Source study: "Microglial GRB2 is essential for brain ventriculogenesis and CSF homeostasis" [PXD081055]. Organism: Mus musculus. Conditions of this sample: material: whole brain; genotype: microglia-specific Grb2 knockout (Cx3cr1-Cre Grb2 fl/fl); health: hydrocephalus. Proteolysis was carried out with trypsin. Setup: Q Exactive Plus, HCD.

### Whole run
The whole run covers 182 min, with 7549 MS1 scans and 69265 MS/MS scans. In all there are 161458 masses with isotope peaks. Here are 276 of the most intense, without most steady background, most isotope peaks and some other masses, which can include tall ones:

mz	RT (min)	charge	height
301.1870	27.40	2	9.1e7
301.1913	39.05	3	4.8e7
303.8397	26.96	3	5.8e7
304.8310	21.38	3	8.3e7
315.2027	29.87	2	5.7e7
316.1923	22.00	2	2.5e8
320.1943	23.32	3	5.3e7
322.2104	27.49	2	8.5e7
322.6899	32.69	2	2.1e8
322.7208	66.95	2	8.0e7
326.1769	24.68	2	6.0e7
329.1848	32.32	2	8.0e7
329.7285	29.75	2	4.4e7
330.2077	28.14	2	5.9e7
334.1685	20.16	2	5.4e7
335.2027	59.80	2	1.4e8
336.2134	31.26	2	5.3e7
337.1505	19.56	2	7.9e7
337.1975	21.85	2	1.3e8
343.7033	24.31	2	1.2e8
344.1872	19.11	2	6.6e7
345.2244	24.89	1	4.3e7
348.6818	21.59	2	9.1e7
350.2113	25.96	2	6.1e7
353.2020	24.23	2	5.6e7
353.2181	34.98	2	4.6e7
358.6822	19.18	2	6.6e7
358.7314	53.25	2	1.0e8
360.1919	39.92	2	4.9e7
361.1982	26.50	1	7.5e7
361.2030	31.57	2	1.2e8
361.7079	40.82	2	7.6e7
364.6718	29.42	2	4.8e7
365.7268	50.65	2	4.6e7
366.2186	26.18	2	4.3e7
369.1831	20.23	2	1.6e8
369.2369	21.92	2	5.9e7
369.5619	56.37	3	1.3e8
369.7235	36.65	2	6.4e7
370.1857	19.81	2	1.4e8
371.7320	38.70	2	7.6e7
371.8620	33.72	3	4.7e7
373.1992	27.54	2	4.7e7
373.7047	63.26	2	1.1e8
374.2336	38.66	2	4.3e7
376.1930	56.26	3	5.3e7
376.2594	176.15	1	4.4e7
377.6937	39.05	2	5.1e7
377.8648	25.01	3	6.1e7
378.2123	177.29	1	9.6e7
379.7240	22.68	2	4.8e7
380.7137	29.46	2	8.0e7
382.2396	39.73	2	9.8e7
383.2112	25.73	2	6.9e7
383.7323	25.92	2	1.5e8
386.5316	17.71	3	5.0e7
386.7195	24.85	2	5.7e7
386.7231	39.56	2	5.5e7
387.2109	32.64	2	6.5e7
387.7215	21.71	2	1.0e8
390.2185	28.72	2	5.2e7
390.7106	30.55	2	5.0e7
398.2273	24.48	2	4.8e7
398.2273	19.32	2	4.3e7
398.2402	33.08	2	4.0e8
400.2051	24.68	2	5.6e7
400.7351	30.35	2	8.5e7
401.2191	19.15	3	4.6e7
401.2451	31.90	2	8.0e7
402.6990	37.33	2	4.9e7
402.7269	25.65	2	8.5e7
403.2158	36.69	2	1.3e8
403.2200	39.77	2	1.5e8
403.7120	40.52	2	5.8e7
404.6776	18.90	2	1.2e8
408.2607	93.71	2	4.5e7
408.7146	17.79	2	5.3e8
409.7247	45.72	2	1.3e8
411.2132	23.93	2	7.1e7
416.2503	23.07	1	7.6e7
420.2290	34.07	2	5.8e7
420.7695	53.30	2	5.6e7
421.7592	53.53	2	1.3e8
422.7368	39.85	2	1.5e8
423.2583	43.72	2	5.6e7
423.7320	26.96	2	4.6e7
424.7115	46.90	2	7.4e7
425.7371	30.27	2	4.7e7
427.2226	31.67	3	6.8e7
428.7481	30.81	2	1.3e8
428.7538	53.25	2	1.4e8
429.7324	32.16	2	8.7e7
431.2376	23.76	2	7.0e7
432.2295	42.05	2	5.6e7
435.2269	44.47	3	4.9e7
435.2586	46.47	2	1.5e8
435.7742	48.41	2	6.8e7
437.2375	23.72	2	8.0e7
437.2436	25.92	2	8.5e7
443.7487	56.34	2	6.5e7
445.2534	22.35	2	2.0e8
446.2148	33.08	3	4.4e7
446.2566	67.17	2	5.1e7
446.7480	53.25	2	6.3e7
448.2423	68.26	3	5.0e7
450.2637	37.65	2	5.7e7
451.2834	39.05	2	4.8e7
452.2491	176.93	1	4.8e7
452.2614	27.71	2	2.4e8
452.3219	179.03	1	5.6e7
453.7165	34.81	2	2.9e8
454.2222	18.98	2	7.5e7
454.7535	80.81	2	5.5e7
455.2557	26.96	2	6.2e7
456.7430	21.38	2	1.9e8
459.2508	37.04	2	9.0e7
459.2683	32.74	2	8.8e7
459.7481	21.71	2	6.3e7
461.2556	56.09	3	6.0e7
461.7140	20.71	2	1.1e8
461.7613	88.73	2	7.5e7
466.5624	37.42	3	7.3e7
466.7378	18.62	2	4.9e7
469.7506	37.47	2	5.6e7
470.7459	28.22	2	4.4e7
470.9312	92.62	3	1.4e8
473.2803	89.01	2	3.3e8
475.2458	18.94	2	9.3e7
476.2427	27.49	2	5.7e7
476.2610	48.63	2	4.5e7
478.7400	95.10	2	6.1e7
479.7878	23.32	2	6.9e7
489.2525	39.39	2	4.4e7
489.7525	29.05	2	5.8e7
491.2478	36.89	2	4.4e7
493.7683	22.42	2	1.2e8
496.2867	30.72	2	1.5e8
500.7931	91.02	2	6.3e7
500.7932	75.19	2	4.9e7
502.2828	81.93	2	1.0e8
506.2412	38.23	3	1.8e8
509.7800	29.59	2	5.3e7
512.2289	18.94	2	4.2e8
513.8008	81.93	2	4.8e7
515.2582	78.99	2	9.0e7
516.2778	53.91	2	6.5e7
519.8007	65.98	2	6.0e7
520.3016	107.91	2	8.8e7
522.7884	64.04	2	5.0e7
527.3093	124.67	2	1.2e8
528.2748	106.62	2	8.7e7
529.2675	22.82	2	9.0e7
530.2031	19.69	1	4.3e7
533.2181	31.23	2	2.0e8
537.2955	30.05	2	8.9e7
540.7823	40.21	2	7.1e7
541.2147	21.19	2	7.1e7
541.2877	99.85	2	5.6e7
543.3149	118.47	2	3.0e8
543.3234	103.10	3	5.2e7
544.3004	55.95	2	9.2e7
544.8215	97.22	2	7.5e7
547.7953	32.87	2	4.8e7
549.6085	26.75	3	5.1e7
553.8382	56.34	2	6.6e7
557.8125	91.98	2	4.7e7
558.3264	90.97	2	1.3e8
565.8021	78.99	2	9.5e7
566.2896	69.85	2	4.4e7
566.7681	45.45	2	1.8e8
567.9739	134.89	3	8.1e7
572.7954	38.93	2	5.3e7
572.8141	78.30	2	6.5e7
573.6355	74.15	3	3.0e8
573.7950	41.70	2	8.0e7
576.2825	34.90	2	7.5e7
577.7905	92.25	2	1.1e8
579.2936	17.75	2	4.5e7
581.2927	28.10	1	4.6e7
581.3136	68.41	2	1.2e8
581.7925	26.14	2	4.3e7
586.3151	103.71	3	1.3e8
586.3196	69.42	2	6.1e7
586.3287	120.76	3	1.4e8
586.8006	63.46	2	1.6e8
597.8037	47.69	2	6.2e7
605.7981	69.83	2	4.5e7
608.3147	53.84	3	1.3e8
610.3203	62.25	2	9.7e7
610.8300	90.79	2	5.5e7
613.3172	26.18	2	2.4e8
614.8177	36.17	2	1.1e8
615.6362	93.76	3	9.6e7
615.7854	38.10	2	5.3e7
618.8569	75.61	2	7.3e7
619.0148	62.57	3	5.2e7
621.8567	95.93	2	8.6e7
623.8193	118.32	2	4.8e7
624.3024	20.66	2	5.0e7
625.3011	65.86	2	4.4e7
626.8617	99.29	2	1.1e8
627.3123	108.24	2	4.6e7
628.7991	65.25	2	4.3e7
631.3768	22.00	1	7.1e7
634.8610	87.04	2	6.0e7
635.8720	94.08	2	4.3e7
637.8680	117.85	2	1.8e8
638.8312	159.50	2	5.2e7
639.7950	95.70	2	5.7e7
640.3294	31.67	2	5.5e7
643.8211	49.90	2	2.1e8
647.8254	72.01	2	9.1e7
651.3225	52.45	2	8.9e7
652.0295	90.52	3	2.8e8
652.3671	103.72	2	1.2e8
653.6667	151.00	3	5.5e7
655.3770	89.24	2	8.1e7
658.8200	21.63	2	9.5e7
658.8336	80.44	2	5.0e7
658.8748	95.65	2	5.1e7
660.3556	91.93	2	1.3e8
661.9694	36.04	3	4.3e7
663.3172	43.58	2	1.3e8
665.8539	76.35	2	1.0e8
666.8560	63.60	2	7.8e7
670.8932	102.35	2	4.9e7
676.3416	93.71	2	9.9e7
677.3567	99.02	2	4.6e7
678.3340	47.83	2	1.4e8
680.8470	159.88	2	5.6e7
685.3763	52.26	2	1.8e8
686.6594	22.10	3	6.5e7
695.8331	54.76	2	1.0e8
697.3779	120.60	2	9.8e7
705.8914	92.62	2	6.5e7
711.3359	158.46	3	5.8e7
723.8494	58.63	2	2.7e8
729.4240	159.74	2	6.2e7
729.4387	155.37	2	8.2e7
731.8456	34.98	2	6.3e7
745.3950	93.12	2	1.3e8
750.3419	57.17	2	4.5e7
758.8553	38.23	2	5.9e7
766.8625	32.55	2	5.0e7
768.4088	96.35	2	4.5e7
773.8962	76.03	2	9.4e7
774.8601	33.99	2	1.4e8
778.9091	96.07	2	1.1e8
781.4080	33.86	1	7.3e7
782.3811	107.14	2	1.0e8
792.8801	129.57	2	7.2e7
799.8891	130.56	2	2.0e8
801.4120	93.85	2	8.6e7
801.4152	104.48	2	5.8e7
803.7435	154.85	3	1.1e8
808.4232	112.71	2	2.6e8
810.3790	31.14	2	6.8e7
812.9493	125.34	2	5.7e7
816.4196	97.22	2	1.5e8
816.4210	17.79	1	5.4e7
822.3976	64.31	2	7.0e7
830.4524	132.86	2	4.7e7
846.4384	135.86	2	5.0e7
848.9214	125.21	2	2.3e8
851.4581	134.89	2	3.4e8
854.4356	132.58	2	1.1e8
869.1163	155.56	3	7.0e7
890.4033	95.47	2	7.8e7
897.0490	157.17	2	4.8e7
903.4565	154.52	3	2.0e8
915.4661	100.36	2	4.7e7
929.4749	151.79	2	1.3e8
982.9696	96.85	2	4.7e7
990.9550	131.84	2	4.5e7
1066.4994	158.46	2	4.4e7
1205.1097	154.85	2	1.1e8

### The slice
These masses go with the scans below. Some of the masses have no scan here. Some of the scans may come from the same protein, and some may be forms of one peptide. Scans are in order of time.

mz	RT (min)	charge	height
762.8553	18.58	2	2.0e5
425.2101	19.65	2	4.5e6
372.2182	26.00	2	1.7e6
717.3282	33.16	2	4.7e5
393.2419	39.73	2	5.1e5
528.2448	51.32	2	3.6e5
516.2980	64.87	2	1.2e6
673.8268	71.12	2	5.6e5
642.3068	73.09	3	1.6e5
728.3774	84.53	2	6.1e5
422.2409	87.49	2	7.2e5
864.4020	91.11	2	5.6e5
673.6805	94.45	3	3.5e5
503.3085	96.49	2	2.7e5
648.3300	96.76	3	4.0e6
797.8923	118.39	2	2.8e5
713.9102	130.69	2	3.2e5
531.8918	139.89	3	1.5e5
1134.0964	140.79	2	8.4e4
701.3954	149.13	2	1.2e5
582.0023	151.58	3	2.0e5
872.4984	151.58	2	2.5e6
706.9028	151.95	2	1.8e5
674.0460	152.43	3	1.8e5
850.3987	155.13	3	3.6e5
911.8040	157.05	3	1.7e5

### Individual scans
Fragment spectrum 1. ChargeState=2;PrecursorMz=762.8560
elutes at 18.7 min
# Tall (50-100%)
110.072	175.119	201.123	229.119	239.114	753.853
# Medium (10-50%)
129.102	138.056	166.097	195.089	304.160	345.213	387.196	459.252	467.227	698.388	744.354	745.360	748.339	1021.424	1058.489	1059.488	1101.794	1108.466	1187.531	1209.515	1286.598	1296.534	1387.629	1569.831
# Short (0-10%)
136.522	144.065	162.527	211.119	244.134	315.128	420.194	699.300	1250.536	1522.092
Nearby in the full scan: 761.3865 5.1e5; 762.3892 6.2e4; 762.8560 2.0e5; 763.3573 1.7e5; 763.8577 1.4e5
Likeliest peptide: HTVENGTGPSSAPDR - very likely
Source protein: Sodium/potassium/calcium exchanger 3 (Slc24a3, Q99PD7)
Matched peaks: 175.119: y1, 387.196: y3, 1058.489: y11, 1187.531: y12, 1286.598: y13, 239.114: b2, 467.227: b4, 211.119: a2, 753.853: parent-H2O++, 201.123: int(TV), 229.119: int(VE), 110.072: imm. H, 1059.488: y11 13C

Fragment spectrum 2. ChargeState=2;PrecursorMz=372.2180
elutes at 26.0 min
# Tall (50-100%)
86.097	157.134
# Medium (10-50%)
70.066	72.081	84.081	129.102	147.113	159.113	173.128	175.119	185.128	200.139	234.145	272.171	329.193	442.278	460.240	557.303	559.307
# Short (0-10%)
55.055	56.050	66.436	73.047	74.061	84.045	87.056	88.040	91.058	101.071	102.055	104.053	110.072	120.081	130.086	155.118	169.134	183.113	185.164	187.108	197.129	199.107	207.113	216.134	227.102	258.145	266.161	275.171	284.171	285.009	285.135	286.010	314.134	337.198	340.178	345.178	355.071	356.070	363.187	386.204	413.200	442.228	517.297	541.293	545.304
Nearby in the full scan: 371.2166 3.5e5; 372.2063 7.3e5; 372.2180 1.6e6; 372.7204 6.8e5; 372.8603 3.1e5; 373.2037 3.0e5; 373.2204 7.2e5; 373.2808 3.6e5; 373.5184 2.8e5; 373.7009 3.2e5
Likeliest peptide: AIVPESK - near certain
Source protein: Phospholipid phosphatase 3 (Plpp3, Q99JY8)
Matched peaks: 147.113: y1, 234.145: y2, 363.187: y3, 460.240: y4, 559.307: y5, 185.128: b2, 129.102: y1-H2O, 130.086: y1-NH3, 216.134: y2-H2O, 345.178: y3-H2O, 442.228: y4-H2O, 541.293: y5-H2O, 157.134: a2, 169.134: int(VP-CO), 197.129: int(VP), 199.107: int(PE-CO), 227.102: int(PE), 314.134: int(PES), 413.200: int(VPES), 70.066: imm. P, 72.081: imm. V, 84.045: imm. E-H2O, 84.081: imm. K-NH3, 86.097: imm. L/I, 102.055: imm. E

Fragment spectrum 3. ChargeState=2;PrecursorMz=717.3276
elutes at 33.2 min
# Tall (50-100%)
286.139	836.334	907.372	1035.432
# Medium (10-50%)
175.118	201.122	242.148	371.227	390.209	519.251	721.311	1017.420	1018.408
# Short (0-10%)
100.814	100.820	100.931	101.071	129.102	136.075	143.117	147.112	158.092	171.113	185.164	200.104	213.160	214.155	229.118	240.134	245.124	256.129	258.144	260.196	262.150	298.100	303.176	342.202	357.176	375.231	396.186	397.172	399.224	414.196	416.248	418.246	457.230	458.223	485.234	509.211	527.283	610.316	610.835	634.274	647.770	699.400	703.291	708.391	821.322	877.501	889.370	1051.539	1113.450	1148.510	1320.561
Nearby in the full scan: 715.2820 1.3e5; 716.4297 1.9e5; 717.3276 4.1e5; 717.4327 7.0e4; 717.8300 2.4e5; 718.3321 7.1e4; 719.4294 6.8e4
Likeliest peptide: LGDLQADSDESQR - near certain
Source protein: Unconventional myosin-XVIIIa (Myo18a, Q9JMH9)
Matched peaks: 175.118: y1, 303.176: y2, 390.209: y3, 519.251: y4, 634.274: y5, 721.311: y6, 836.334: y7, 907.372: y8, 1035.432: y9, 1148.510: y10, 1320.561: y12, 171.113: b2, 286.139: b3, 399.224: b4, 527.283: b5, 158.092: y1-NH3, 703.291: y6-H2O, 889.370: y8-H2O, 1017.420: y9-H2O, 1018.408: y9-NH3, 509.211: y9-H2O++, 143.117: a2, 258.144: a3, 371.227: a4, 200.104: int(QA), 201.122: int(DL-CO), 214.155: int(LQ-CO), 229.118: int(DL), 242.148: int(LQ), 357.176: int(DLQ), 414.196: int(GDLQ), 101.071: imm. Q

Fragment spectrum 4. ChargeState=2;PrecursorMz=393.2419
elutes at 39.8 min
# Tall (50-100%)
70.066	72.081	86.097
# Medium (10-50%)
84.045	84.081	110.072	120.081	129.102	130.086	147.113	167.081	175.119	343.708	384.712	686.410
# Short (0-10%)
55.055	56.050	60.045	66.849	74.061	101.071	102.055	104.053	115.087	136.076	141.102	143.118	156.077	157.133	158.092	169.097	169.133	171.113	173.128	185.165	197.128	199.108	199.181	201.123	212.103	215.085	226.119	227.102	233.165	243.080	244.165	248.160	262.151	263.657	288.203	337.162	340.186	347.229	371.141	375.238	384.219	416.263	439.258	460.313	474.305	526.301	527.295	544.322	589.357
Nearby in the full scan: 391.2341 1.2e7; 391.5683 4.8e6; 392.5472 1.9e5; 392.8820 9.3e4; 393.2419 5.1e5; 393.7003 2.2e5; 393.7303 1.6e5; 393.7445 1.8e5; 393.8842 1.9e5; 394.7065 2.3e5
Likeliest peptide: VPELVTK - near certain
Source protein: Unconventional myosin-XVIIIa (Myo18a, Q9JMH9)
Matched peaks: 147.113: y1, 248.160: y2, 347.229: y3, 460.313: y4, 589.357: y5, 686.410: y6, 343.708: y6++, 197.128: b2, 439.258: b4, 129.102: y1-H2O, 130.086: y1-NH3, 169.133: a2, 173.128: int(VT-CO), 199.108: int(PE-CO), 201.123: int(VT), 227.102: int(PE), 340.186: int(PEL), 70.066: imm. P, 72.081: imm. V, 74.061: imm. T, 84.045: imm. E-H2O, 84.081: imm. K-NH3, 86.097: imm. L/I, 102.055: imm. E

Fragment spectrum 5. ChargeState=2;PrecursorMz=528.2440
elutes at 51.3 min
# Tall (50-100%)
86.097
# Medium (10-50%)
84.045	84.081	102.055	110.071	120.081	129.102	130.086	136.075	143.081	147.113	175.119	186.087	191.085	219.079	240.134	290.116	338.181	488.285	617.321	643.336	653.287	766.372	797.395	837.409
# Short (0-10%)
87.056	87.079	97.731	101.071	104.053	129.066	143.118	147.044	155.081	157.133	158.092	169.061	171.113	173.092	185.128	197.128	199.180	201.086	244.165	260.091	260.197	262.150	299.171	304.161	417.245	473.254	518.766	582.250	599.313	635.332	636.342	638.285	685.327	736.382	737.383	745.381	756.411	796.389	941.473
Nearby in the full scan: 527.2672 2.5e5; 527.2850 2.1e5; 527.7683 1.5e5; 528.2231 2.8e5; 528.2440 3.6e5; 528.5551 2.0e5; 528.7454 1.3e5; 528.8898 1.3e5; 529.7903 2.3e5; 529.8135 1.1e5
Likeliest peptide: SMALAEDYR - near certain
Source protein: Synapsin-3 (Syn3, Q8JZP2)
Matched peaks: 175.119: y1, 338.181: y2, 582.250: y4, 653.287: y5, 766.372: y6, 837.409: y7, 219.079: b2, 290.116: b3, 158.092: y1-NH3, 191.085: a2, 157.133: int(AL-CO), 173.092: int(AE-CO), 185.128: int(AL), 201.086: int(AE), 84.045: imm. E-H2O, 86.097: imm. L/I, 102.055: imm. E, 104.053: imm. M, 136.075: imm. Y

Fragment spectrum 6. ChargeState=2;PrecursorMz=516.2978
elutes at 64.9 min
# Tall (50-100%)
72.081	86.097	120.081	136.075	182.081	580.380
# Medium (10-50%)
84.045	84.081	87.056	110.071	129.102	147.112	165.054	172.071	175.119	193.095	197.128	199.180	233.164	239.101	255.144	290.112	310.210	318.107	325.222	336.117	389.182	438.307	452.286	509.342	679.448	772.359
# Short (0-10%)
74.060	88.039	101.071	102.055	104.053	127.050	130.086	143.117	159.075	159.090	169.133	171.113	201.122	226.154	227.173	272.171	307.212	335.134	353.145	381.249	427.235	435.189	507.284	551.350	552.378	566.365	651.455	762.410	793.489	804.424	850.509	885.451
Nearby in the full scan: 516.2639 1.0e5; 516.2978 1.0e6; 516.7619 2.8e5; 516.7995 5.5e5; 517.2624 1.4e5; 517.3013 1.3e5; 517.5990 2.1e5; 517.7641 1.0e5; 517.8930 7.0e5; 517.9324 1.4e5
Likeliest peptide: KPVIAAVNGY - near certain
Source protein: Enoyl-CoA hydratase, mitochondrial (Echs1, Q8BH95)
Matched peaks: 182.081: y1, 239.101: y2, 353.145: y3, 226.154: b2, 325.222: b3, 438.307: b4, 509.342: b5, 580.380: b6, 679.448: b7, 793.489: b8, 850.509: b9, 335.134: y3-H2O, 336.117: y3-NH3, 435.189: y4-NH3, 307.212: b3-H2O, 651.455: a7, 143.117: int(AV-CO), 169.133: int(PV-CO), 171.113: int(AV), 172.071: int(NG), 197.128: int(PV), 310.210: int(PVI), 381.249: int(PVIA), 452.286: int(PVIAA), 551.350: int(PVIAAV), 72.081: imm. V, 84.081: imm. K-NH3, 86.097: imm. L/I, 87.056: imm. N, 136.075: imm. Y

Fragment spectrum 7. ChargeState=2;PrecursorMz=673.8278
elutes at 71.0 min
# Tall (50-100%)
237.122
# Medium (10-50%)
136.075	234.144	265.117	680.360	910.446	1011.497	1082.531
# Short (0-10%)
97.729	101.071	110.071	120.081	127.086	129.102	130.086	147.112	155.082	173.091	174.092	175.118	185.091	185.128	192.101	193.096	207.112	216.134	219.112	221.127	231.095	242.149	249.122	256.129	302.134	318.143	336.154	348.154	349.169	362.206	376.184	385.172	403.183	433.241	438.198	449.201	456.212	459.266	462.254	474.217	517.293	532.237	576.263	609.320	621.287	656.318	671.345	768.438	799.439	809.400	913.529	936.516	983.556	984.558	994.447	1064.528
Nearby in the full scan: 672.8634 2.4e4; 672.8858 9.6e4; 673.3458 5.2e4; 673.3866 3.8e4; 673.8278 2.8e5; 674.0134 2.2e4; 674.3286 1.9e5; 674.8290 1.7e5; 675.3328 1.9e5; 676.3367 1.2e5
Likeliest peptide: TYATTEAFIDSK - near certain
Source protein: Synapsin-3 (Syn3, Q8JZP2)
Matched peaks: 147.112: y1, 234.144: y2, 349.169: y3, 462.254: y4, 609.320: y5, 680.360: y6, 809.400: y7, 910.446: y8, 1011.497: y9, 1082.531: y10, 265.117: b2, 336.154: b3, 129.102: y1-H2O, 130.086: y1-NH3, 216.134: y2-H2O, 1064.528: y10-H2O, 318.143: b3-H2O, 237.122: a2, 155.082: int(AT-H2O), 173.091: int(AT), 219.112: int(AF), 231.095: int(TE), 302.134: int(TEA), 348.154: int(EAF), 376.184: int(FID), 403.183: int(ATTE), 449.201: int(TEAF), 120.081: imm. F, 136.075: imm. Y

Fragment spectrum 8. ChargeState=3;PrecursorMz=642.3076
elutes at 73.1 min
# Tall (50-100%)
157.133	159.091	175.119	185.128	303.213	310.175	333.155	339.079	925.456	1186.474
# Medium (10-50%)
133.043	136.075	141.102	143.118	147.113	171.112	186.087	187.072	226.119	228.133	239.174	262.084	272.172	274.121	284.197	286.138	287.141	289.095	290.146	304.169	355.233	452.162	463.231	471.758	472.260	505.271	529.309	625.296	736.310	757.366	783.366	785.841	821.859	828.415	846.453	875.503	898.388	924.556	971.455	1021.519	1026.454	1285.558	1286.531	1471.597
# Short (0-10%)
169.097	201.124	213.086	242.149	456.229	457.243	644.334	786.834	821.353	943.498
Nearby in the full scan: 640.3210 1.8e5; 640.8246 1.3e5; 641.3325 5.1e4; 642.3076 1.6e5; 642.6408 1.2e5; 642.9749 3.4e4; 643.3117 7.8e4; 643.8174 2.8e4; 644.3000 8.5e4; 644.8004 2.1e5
Likeliest peptide: ALVAVGEVC(+57.02)QDYDSDKR - near certain
Source protein: Copine-7 (Cpne7, Q0VE82)
Matched peaks: 175.119: y1, 303.213: y2, 505.271: y4, 783.366: y6, 898.388: y7, 1026.454: y8, 1186.474: y9, 1285.558: y10, 1471.597: y12, 736.310: y12++, 785.841: y13++, 821.353: y14++, 185.128: b2, 284.197: b3, 355.233: b4, 157.133: a2, 228.133: int(AVG), 286.138: int(VGE), 133.043: imm. C(cam), 136.075: imm. Y, 821.859: y14++ 13C

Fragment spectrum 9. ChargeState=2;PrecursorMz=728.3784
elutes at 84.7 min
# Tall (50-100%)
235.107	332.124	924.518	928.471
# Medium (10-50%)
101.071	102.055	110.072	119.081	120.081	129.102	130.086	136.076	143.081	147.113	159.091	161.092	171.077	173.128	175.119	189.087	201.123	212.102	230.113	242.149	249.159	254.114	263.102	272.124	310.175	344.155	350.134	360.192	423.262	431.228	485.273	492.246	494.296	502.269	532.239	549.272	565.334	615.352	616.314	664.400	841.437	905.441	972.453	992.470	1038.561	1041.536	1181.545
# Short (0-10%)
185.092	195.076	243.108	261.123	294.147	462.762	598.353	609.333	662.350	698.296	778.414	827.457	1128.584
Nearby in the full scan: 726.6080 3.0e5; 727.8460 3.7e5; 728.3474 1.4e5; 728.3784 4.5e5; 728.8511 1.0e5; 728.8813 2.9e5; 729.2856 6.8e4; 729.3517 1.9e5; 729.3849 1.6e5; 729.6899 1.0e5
Likeliest peptide: STTQNPYVAALYK - near certain
Source protein: Phospholipid phosphatase 3 (Plpp3, Q99JY8)
Matched peaks: 147.113: y1, 310.175: y2, 423.262: y3, 494.296: y4, 565.334: y5, 664.400: y6, 827.457: y7, 924.518: y8, 462.762: y8++, 1038.561: y9, 189.087: b2, 532.239: b5, 129.102: y1-H2O, 130.086: y1-NH3, 171.077: b2-H2O, 272.124: b3-H2O, 161.092: a2, 242.149: int(VAA), 344.155: int(TQN), 360.192: int(PYV), 431.228: int(PYVA), 502.269: int(PYVAA), 615.352: int(PYVAAL), 101.071: imm. Q, 136.076: imm. Y
Probable co-eluting peptide: DFSISGGELGPTM(+15.99)K [z=2] - 263.102: b2, 294.147: y2, 350.134: b3, 492.246: y4, 549.272: y5, 662.350: y6, 905.441: y9, 992.470: y10

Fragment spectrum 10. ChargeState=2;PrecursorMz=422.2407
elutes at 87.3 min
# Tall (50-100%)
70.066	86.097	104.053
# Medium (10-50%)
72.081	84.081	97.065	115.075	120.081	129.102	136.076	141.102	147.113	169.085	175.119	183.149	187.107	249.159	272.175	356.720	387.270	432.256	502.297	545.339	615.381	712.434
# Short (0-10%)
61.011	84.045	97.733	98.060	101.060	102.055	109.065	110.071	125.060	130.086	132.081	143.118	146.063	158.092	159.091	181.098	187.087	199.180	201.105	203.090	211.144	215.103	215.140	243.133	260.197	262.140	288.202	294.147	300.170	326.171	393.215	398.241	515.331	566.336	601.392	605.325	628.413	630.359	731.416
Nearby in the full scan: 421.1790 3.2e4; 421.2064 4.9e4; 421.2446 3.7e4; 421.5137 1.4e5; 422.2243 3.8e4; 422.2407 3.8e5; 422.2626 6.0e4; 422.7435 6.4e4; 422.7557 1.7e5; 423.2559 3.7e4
Likeliest peptide: MPLDVLR - near certain
Source protein: Ras-related protein Rab-12 (Rab12, P35283)
Matched peaks: 175.119: y1, 288.202: y2, 387.270: y3, 502.297: y4, 615.381: y5, 712.434: y6, 356.720: y6++, 158.092: y1-NH3, 201.105: a2, 183.149: int(PL-CO), 187.107: int(DV-CO), 211.144: int(PL), 215.103: int(DV), 326.171: int(PLD), 70.066: imm. P, 72.081: imm. V, 86.097: imm. L/I, 104.053: imm. M

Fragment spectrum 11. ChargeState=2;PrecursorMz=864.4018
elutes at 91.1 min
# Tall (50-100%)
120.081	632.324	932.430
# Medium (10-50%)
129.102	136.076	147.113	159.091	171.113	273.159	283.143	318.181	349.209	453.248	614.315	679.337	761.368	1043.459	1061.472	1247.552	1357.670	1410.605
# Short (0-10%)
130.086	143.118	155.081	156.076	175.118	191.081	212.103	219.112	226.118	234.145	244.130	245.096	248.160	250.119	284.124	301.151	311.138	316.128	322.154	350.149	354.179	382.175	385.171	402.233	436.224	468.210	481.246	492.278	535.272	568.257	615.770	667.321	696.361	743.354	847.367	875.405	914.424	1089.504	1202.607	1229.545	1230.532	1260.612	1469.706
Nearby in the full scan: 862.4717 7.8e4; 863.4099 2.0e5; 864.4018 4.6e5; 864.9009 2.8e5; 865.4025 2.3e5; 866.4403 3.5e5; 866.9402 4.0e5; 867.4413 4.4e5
Likeliest peptide: VAFYWEGNEPGETTK - near certain
Source protein: Acetyl-coenzyme A synthetase, cytoplasmic (Acss2, Q9QXG4)
Matched peaks: 147.113: y1, 248.160: y2, 349.209: y3, 535.272: y5, 632.324: y6, 761.368: y7, 875.405: y8, 932.430: y9, 1061.472: y10, 1247.552: y11, 1410.605: y12, 171.113: b2, 318.181: b3, 481.246: b4, 667.321: b5, 129.102: y1-H2O, 130.086: y1-NH3, 614.315: y6-H2O, 743.354: y7-H2O, 914.424: y9-H2O, 1043.459: y10-H2O, 1229.545: y11-H2O, 1230.532: y11-NH3, 615.770: y11-NH3++, 143.118: a2, 453.248: a4, 155.081: int(PG), 219.112: int(AF), 283.143: int(FY-CO), 284.124: int(EPG), 311.138: int(FY), 316.128: int(WE), 322.154: int(YW-CO), 350.149: int(YW), 382.175: int(AFY), 385.171: int(PGET), 568.257: int(AFYW), 120.081: imm. F, 136.076: imm. Y, 159.091: imm. W

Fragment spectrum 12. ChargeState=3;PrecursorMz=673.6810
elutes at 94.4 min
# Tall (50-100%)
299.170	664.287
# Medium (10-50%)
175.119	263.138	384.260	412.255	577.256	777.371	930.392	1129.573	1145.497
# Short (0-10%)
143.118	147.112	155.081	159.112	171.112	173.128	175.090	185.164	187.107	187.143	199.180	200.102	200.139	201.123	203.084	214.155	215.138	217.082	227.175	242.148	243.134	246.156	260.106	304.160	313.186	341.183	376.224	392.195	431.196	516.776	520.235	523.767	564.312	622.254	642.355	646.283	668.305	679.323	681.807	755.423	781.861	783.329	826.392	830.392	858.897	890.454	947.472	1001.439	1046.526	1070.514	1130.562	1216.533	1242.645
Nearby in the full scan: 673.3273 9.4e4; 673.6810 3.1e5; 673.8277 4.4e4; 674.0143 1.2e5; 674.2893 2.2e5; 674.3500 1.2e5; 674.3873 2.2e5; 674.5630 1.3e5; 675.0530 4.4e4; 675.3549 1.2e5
Likeliest peptide: AKEALELTDTGLLSGSEER - near certain
Source protein: Cytoplasmic dynein 1 heavy chain 1 (Dync1h1, Q9JHU4)
Matched peaks: 175.119: y1, 304.160: y2, 520.235: y4, 577.256: y5, 664.287: y6, 777.371: y7, 890.454: y8, 947.472: y9, 200.139: b2, 755.423: b7, 1129.573: b11, 1242.645: b12, 646.283: y6-H2O

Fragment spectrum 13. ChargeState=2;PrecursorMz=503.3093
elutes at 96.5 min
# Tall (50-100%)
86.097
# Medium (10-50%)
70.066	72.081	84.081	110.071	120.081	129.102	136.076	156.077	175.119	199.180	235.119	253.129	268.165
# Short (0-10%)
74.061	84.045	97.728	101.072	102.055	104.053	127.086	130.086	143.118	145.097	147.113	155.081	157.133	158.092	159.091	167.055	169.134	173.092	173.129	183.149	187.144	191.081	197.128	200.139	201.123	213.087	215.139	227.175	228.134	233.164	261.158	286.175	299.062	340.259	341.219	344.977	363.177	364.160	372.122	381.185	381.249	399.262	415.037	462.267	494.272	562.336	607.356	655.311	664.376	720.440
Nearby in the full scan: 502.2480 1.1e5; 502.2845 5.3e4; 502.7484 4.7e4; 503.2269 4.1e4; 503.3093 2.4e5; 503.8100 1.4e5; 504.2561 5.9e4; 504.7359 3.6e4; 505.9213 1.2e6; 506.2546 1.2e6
Likeliest peptide: TAIIGVIYR - very likely
Source protein: ATP-binding cassette sub-family C member 3 (Abcc3, B2RX12)
Matched peaks: 175.119: y1, 607.356: y5, 720.440: y6, 173.092: b2, 286.175: b3, 399.262: b4, 158.092: y1-NH3, 155.081: b2-H2O, 268.165: b3-H2O, 381.249: b4-H2O, 74.061: a1, 145.097: a2, 72.081: imm. V, 86.097: imm. L/I, 136.076: imm. Y

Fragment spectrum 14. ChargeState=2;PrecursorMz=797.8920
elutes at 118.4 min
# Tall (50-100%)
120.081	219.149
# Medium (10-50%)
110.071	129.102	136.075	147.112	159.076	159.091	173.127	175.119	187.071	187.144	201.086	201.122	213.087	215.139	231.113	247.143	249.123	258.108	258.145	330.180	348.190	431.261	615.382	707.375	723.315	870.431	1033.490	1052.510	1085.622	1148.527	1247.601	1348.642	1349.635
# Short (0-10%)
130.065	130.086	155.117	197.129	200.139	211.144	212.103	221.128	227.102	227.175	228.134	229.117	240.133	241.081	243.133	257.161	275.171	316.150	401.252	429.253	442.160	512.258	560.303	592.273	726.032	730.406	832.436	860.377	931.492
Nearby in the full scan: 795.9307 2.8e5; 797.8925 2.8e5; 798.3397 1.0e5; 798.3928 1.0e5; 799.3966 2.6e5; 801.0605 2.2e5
Likeliest peptide: VFTVDYYFEGVQK - near certain
Source protein: Copine-7 (Cpne7, Q0VE82)
Matched peaks: 147.112: y1, 275.171: y2, 431.261: y4, 560.303: y5, 707.375: y6, 870.431: y7, 1033.490: y8, 1148.527: y9, 1247.601: y10, 1348.642: y11, 247.143: b2, 348.190: b3, 129.102: y1-H2O, 130.086: y1-NH3, 257.161: y2-H2O, 258.145: y2-NH3, 330.180: b3-H2O, 429.253: b4-H2O, 219.149: a2, 159.076: int(EG-CO), 173.127: int(TV-CO), 187.071: int(EG), 200.139: int(VQ-CO), 201.122: int(TV), 221.128: int(FT-CO), 228.134: int(VQ), 231.113: int(FT-H2O), 249.123: int(FT), 316.150: int(TVD), 442.160: int(DYY), 120.081: imm. F, 136.075: imm. Y, 1349.635: y11 13C

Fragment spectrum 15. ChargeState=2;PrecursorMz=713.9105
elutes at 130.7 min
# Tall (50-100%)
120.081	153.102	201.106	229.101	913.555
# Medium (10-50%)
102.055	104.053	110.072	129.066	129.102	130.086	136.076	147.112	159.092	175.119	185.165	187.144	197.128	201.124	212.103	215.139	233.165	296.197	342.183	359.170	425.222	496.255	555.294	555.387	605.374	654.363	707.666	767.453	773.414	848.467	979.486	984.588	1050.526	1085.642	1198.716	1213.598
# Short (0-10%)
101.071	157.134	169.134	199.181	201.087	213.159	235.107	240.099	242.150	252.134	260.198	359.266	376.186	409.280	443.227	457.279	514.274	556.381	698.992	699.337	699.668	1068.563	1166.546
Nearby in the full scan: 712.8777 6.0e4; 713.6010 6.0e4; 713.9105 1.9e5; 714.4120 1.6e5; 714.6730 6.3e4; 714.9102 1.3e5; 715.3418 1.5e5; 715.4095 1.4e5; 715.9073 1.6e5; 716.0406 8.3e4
Likeliest peptide: PMLTAPNFPVVIK - near certain
Source protein: Synapsin-3 (Syn3, Q8JZP2)
Matched peaks: 147.112: y1, 260.198: y2, 359.266: y3, 555.387: y5, 913.555: y8, 457.279: y8++, 984.588: y9, 1085.642: y10, 1198.716: y11, 229.101: b2, 342.183: b3, 443.227: b4, 514.274: b5, 1068.563: b10, 129.102: y1-H2O, 130.086: y1-NH3, 425.222: b4-H2O, 496.255: b5-H2O, 1050.526: b10-H2O, 201.106: a2, 169.134: int(PV-CO), 185.165: int(VI-CO), 187.144: int(LT-CO), 197.128: int(PV), 212.103: int(PN), 213.159: int(VI), 215.139: int(LT), 296.197: int(PVV), 359.170: int(PNF), 409.280: int(PVVI), 555.294: int(PNFPV), 654.363: int(PNFPVV), 104.053: imm. M, 120.081: imm. F

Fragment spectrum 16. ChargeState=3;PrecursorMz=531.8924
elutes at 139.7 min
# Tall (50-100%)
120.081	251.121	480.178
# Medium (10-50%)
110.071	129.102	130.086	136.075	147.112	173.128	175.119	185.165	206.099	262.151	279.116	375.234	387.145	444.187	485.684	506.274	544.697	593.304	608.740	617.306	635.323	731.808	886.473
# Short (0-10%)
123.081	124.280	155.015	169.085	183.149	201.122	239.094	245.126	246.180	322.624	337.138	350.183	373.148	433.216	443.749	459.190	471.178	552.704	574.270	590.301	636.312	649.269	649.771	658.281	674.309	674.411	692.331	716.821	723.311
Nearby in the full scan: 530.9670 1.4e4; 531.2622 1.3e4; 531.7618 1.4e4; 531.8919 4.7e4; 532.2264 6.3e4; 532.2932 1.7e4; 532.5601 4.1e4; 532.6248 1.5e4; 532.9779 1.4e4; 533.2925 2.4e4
Likeliest peptide: MFVLDEADEMLSR with a calcium ion in place of two protons (+37.947 Da); the site is not settled - very likely
Source protein: Eukaryotic initiation factor 4A-II (Eif4a2, P10630) (or a close relative)
Matched peaks: 175.119: y1, 262.151: y2, 375.234: y3, 506.274: y4, 635.323: y5, 608.740: y10++, 658.281: y11++, 731.808: y12++, 279.116: b2, 245.126: y2-NH3, 617.306: y5-H2O, 649.269: y11-H2O++, 649.771: y11-NH3++, 251.121: a2, 173.128: int(LS-CO), 201.122: int(LS), 120.081: imm. F

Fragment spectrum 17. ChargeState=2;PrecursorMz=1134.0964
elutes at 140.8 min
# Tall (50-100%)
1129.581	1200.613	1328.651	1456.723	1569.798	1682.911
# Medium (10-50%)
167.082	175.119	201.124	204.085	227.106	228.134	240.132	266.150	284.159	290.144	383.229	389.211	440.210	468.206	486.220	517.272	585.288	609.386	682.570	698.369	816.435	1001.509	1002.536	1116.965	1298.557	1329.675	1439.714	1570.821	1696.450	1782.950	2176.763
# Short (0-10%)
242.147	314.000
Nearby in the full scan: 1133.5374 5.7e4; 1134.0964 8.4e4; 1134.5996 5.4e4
Likeliest peptide: SDPSVVLLQQAQGQWLQVDR - near certain
Source protein: Copine-7 (Cpne7, Q0VE82)
Matched peaks: 175.119: y1, 290.144: y2, 389.211: y3, 517.272: y4, 816.435: y6, 1001.509: y8, 1129.581: y9, 1200.613: y10, 1328.651: y11, 1456.723: y12, 1569.798: y13, 1682.911: y14, 486.220: b5, 585.288: b6, 698.369: b7, 1439.714: y12-NH3, 468.206: b5-H2O, 228.134: int(QV), 242.147: int(LQ), 266.150: int(PSV-H2O), 284.159: int(PSV), 383.229: int(PSVV)

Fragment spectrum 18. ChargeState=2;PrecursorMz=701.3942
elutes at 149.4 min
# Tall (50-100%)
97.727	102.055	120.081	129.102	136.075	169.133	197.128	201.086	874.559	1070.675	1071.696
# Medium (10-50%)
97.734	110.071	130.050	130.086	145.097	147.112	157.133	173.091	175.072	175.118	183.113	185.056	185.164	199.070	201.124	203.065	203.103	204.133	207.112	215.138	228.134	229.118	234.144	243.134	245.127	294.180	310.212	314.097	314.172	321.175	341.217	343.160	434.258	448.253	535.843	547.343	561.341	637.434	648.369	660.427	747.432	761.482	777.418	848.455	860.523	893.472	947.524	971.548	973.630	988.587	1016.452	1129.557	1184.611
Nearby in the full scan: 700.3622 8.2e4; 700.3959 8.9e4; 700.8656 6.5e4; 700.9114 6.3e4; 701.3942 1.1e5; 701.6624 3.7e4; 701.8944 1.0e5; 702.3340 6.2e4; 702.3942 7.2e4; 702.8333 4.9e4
Likeliest peptide: DSEPVLTLLLSSK - near certain
Source protein: Semaphorin-4D (Sema4d, O09126)
Matched peaks: 147.112: y1, 234.144: y2, 321.175: y3, 434.258: y4, 547.343: y5, 660.427: y6, 874.559: y8, 973.630: y9, 1070.675: y10, 535.843: y10++, 203.065: b2, 129.102: y1-H2O, 130.086: y1-NH3, 185.056: b2-H2O, 314.097: b3-H2O, 175.072: a2, 310.212: int(PVL), 102.055: imm. E

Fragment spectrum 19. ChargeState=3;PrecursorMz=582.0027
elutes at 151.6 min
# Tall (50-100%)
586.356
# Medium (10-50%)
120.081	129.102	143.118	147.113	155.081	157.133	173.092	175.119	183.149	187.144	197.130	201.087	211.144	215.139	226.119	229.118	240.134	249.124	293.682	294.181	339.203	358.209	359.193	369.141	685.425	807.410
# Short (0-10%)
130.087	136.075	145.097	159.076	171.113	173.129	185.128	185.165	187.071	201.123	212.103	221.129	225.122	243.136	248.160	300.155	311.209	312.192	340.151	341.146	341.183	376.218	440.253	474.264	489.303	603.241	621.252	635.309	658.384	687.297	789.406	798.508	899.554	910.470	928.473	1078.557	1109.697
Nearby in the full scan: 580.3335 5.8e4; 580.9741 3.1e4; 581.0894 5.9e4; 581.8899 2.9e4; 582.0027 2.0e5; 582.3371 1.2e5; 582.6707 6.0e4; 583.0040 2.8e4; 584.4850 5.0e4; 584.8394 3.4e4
Likeliest peptide: GSLTFEPLTLVPIQTK - near certain
Source protein: Xaa-Pro aminopeptidase 1 (Xpnpep1, Q6P1B1)
Matched peaks: 147.113: y1, 248.160: y2, 376.218: y3, 489.303: y4, 586.356: y5, 293.682: y5++, 685.425: y6, 798.508: y7, 899.554: y8, 1109.697: y10, 359.193: b4, 635.309: b6, 129.102: y1-H2O, 130.087: y1-NH3, 358.209: y3-H2O, 240.134: b3-H2O, 341.183: b4-H2O, 928.473: b9-H2O, 294.181: int(PLT-H2O), 312.192: int(PLT), 339.203: int(PIQ), 440.253: int(PIQT), 120.081: imm. F

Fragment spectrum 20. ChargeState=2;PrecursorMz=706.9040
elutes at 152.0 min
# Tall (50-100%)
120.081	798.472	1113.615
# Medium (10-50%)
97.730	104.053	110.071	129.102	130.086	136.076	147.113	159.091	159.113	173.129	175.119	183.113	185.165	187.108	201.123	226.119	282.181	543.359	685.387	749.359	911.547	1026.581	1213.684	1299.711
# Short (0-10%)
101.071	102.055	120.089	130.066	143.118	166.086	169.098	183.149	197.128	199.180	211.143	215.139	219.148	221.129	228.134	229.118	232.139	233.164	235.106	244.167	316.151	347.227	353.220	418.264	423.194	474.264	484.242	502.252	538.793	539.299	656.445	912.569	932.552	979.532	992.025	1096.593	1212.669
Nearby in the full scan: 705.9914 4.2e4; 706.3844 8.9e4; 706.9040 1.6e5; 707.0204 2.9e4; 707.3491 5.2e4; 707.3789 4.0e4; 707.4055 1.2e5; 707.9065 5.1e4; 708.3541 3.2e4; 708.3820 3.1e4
Likeliest peptide: ISVSDTPEVPIKK - near certain
Source protein: Dual specificity protein phosphatase 15 (Dusp15, Q8R4V2)
Matched peaks: 147.113: y1, 911.547: y8, 1026.581: y9, 1113.615: y10, 1212.669: y11, 1299.711: y12, 201.123: b2, 502.252: b5, 129.102: y1-H2O, 130.086: y1-NH3, 1096.593: y10-NH3, 183.113: b2-H2O, 282.181: b3-H2O, 484.242: b5-H2O, 173.129: a2, 102.055: imm. E

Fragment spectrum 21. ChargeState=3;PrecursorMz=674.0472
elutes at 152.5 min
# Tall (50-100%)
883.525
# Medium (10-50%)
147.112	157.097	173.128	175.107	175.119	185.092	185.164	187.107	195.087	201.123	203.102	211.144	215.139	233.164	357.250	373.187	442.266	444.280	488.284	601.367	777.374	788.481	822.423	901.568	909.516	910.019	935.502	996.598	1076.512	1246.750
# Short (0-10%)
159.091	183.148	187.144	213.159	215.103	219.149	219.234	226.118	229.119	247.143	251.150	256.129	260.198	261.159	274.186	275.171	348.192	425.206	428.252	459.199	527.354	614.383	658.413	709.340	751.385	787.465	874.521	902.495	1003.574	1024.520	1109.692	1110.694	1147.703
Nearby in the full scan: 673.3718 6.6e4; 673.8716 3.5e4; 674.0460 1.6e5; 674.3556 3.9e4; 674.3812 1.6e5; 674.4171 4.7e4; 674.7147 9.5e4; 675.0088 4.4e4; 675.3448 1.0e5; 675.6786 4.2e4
Likeliest peptide: TTASNWLHLIPQTLSPLK - near certain
Source protein: Cytoplasmic dynein 1 heavy chain 1 (Dync1h1, Q9JHU4)
Matched peaks: 147.112: y1, 260.198: y2, 357.250: y3, 444.280: y4, 658.413: y6, 883.525: y8, 442.266: y8++, 1109.692: y10, 1246.750: y11, 909.516: y16++, 203.102: b2, 1024.520: b9, 185.092: b2-H2O, 256.129: b3-H2O, 175.107: a2, 459.199: int(ASNW), 159.091: imm. W, 910.019: y16++ 13C, 1110.694: y10 13C

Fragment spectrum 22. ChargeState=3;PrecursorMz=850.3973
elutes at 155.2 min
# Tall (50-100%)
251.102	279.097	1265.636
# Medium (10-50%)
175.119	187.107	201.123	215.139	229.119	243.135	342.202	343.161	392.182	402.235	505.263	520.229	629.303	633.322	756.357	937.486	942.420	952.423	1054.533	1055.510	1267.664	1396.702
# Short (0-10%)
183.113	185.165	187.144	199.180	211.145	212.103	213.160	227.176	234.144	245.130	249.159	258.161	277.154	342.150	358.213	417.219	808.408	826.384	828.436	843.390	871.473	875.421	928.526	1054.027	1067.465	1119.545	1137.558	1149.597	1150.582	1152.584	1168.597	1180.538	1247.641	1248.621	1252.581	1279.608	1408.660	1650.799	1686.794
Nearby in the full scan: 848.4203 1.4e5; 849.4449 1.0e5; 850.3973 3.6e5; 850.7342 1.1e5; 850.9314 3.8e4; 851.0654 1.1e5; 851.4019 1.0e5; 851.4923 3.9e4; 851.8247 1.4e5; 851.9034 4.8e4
Likeliest peptide: DYIIEVMDSSMPLIGEHVEEDK - near certain
Source protein: Synapsin-3 (Syn3, Q8JZP2)
Matched peaks: 520.229: y4, 756.357: y6, 942.420: y8, 1055.510: y9, 1168.597: y10, 1265.636: y11, 633.322: y11++, 1396.702: y12, 843.390: y15++, 279.097: b2, 392.182: b3, 505.263: b4, 1150.582: y10-H2O, 1247.641: y11-H2O, 1248.621: y11-NH3, 251.102: a2, 199.180: int(II-CO), 201.123: int(EV-CO), 211.145: int(PL), 215.139: int(IE-CO), 227.176: int(II), 229.119: int(EV), 243.135: int(IE), 249.159: int(YI-CO), 277.154: int(YI), 342.202: int(IEV)

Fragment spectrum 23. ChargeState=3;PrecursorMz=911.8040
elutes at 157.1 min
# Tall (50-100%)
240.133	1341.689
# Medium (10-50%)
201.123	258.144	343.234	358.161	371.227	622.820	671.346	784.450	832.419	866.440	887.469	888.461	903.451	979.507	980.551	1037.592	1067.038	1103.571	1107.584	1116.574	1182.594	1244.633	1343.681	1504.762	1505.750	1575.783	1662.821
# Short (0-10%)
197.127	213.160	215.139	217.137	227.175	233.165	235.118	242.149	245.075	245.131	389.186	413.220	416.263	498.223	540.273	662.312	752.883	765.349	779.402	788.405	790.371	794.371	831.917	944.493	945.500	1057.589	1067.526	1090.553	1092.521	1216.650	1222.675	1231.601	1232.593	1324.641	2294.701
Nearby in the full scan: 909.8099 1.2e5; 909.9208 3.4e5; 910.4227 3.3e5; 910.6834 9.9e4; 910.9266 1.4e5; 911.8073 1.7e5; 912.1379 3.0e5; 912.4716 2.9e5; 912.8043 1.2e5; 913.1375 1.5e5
Likeliest peptide: ASVIMVDELLSAYPHQLSFSEAGLR - near certain
Source protein: Sodium/potassium/calcium exchanger 3 (Slc24a3, Q99PD7)
Matched peaks: 416.263: y4, 779.402: y7, 866.440: y8, 979.507: y9, 1107.584: y10, 1244.633: y11, 622.820: y11++, 1341.689: y12, 671.346: y12++, 1504.762: y13, 752.883: y13++, 1575.783: y14, 788.405: y14++, 1662.821: y15, 831.917: y15++, 888.461: y16++, 1067.038: y19++, 1116.574: y20++, 258.144: b3, 371.227: b4, 1090.553: y10-NH3, 1324.641: y12-NH3, 240.133: b3-H2O, 343.234: a4, 201.123: int(LS), 213.160: int(VI), 217.137: int(IM-CO), 227.175: int(LL), 235.118: int(PH), 242.149: int(QL), 245.075: int(DE), 245.131: int(IM), 358.161: int(DEL), 832.419: y15++ 13C

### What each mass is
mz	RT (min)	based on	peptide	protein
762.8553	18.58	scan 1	HTVENGTGPSSAPDR	Slc24a3
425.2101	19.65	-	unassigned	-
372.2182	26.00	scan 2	AIVPESK	Plpp3
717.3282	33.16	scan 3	LGDLQADSDESQR	Myo18a
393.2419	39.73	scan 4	VPELVTK	Myo18a
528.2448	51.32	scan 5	SMALAEDYR	Syn3
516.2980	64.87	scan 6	KPVIAAVNGY	Echs1
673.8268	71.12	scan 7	TYATTEAFIDSK	Syn3
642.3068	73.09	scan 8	ALVAVGEVC(+57.02)QDYDSDKR	Cpne7
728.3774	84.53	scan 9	STTQNPYVAALYK	Plpp3
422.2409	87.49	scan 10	MPLDVLR	Rab12
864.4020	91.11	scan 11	VAFYWEGNEPGETTK	Acss2
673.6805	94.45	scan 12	AKEALELTDTGLLSGSEER	Dync1h1
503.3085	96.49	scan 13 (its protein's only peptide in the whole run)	TAIIGVIYR	Abcc3 (rests on one peptide)
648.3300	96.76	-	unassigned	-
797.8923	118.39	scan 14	VFTVDYYFEGVQK	Cpne7
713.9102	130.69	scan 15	PMLTAPNFPVVIK	Syn3
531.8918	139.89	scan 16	MFVLDEADEMLSR, carrying a calcium ion in place of two protons (+37.947 Da) at an undetermined site	Eif4a2 (or a close relative)
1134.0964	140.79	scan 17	SDPSVVLLQQAQGQWLQVDR	Cpne7
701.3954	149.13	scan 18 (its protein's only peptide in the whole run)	DSEPVLTLLLSSK	Sema4d (rests on one peptide)
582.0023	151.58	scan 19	GSLTFEPLTLVPIQTK	Xpnpep1
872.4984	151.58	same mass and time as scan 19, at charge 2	GSLTFEPLTLVPIQTK	Xpnpep1
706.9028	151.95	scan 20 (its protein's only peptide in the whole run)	ISVSDTPEVPIKK	Dusp15 (rests on one peptide)
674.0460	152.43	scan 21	TTASNWLHLIPQTLSPLK	Dync1h1
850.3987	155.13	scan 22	DYIIEVMDSSMPLIGEHVEEDK	Syn3
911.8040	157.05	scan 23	ASVIMVDELLSAYPHQLSFSEAGLR	Slc24a3

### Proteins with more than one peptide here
- Scans 1 and 23: 2 peptides of Sodium/potassium/calcium exchanger 3 (Slc24a3, Q99PD7). These scans cover residues 306-330 and 378-392 of its 645 residues.
- Scans 2 and 9: 2 peptides of Phospholipid phosphatase 3 (Plpp3, Q99JY8). These scans cover residues 9-15 and 117-129 of its 312 residues.
- Scans 3 and 4: 2 peptides of Unconventional myosin-XVIIIa (Myo18a, Q9JMH9). These scans cover residues 193-199 and 1407-1419 of its 2050 residues.
- Scans 5, 7, 15 and 22: 4 peptides of Synapsin-3 (Syn3, Q8JZP2). These scans cover residues 169-177, 235-247, 278-289 and 360-381 of its 579 residues.
- Scans 8, 14 and 17: 3 peptides of Copine-7 (Cpne7, Q0VE82). These scans cover residues 40-59, 74-86 and 340-356 of its 557 residues.
- Scans 12 and 21: 2 peptides of Cytoplasmic dynein 1 heavy chain 1 (Dync1h1, Q9JHU4). These scans cover residues 1298-1316 and 4380-4397 of its 4644 residues.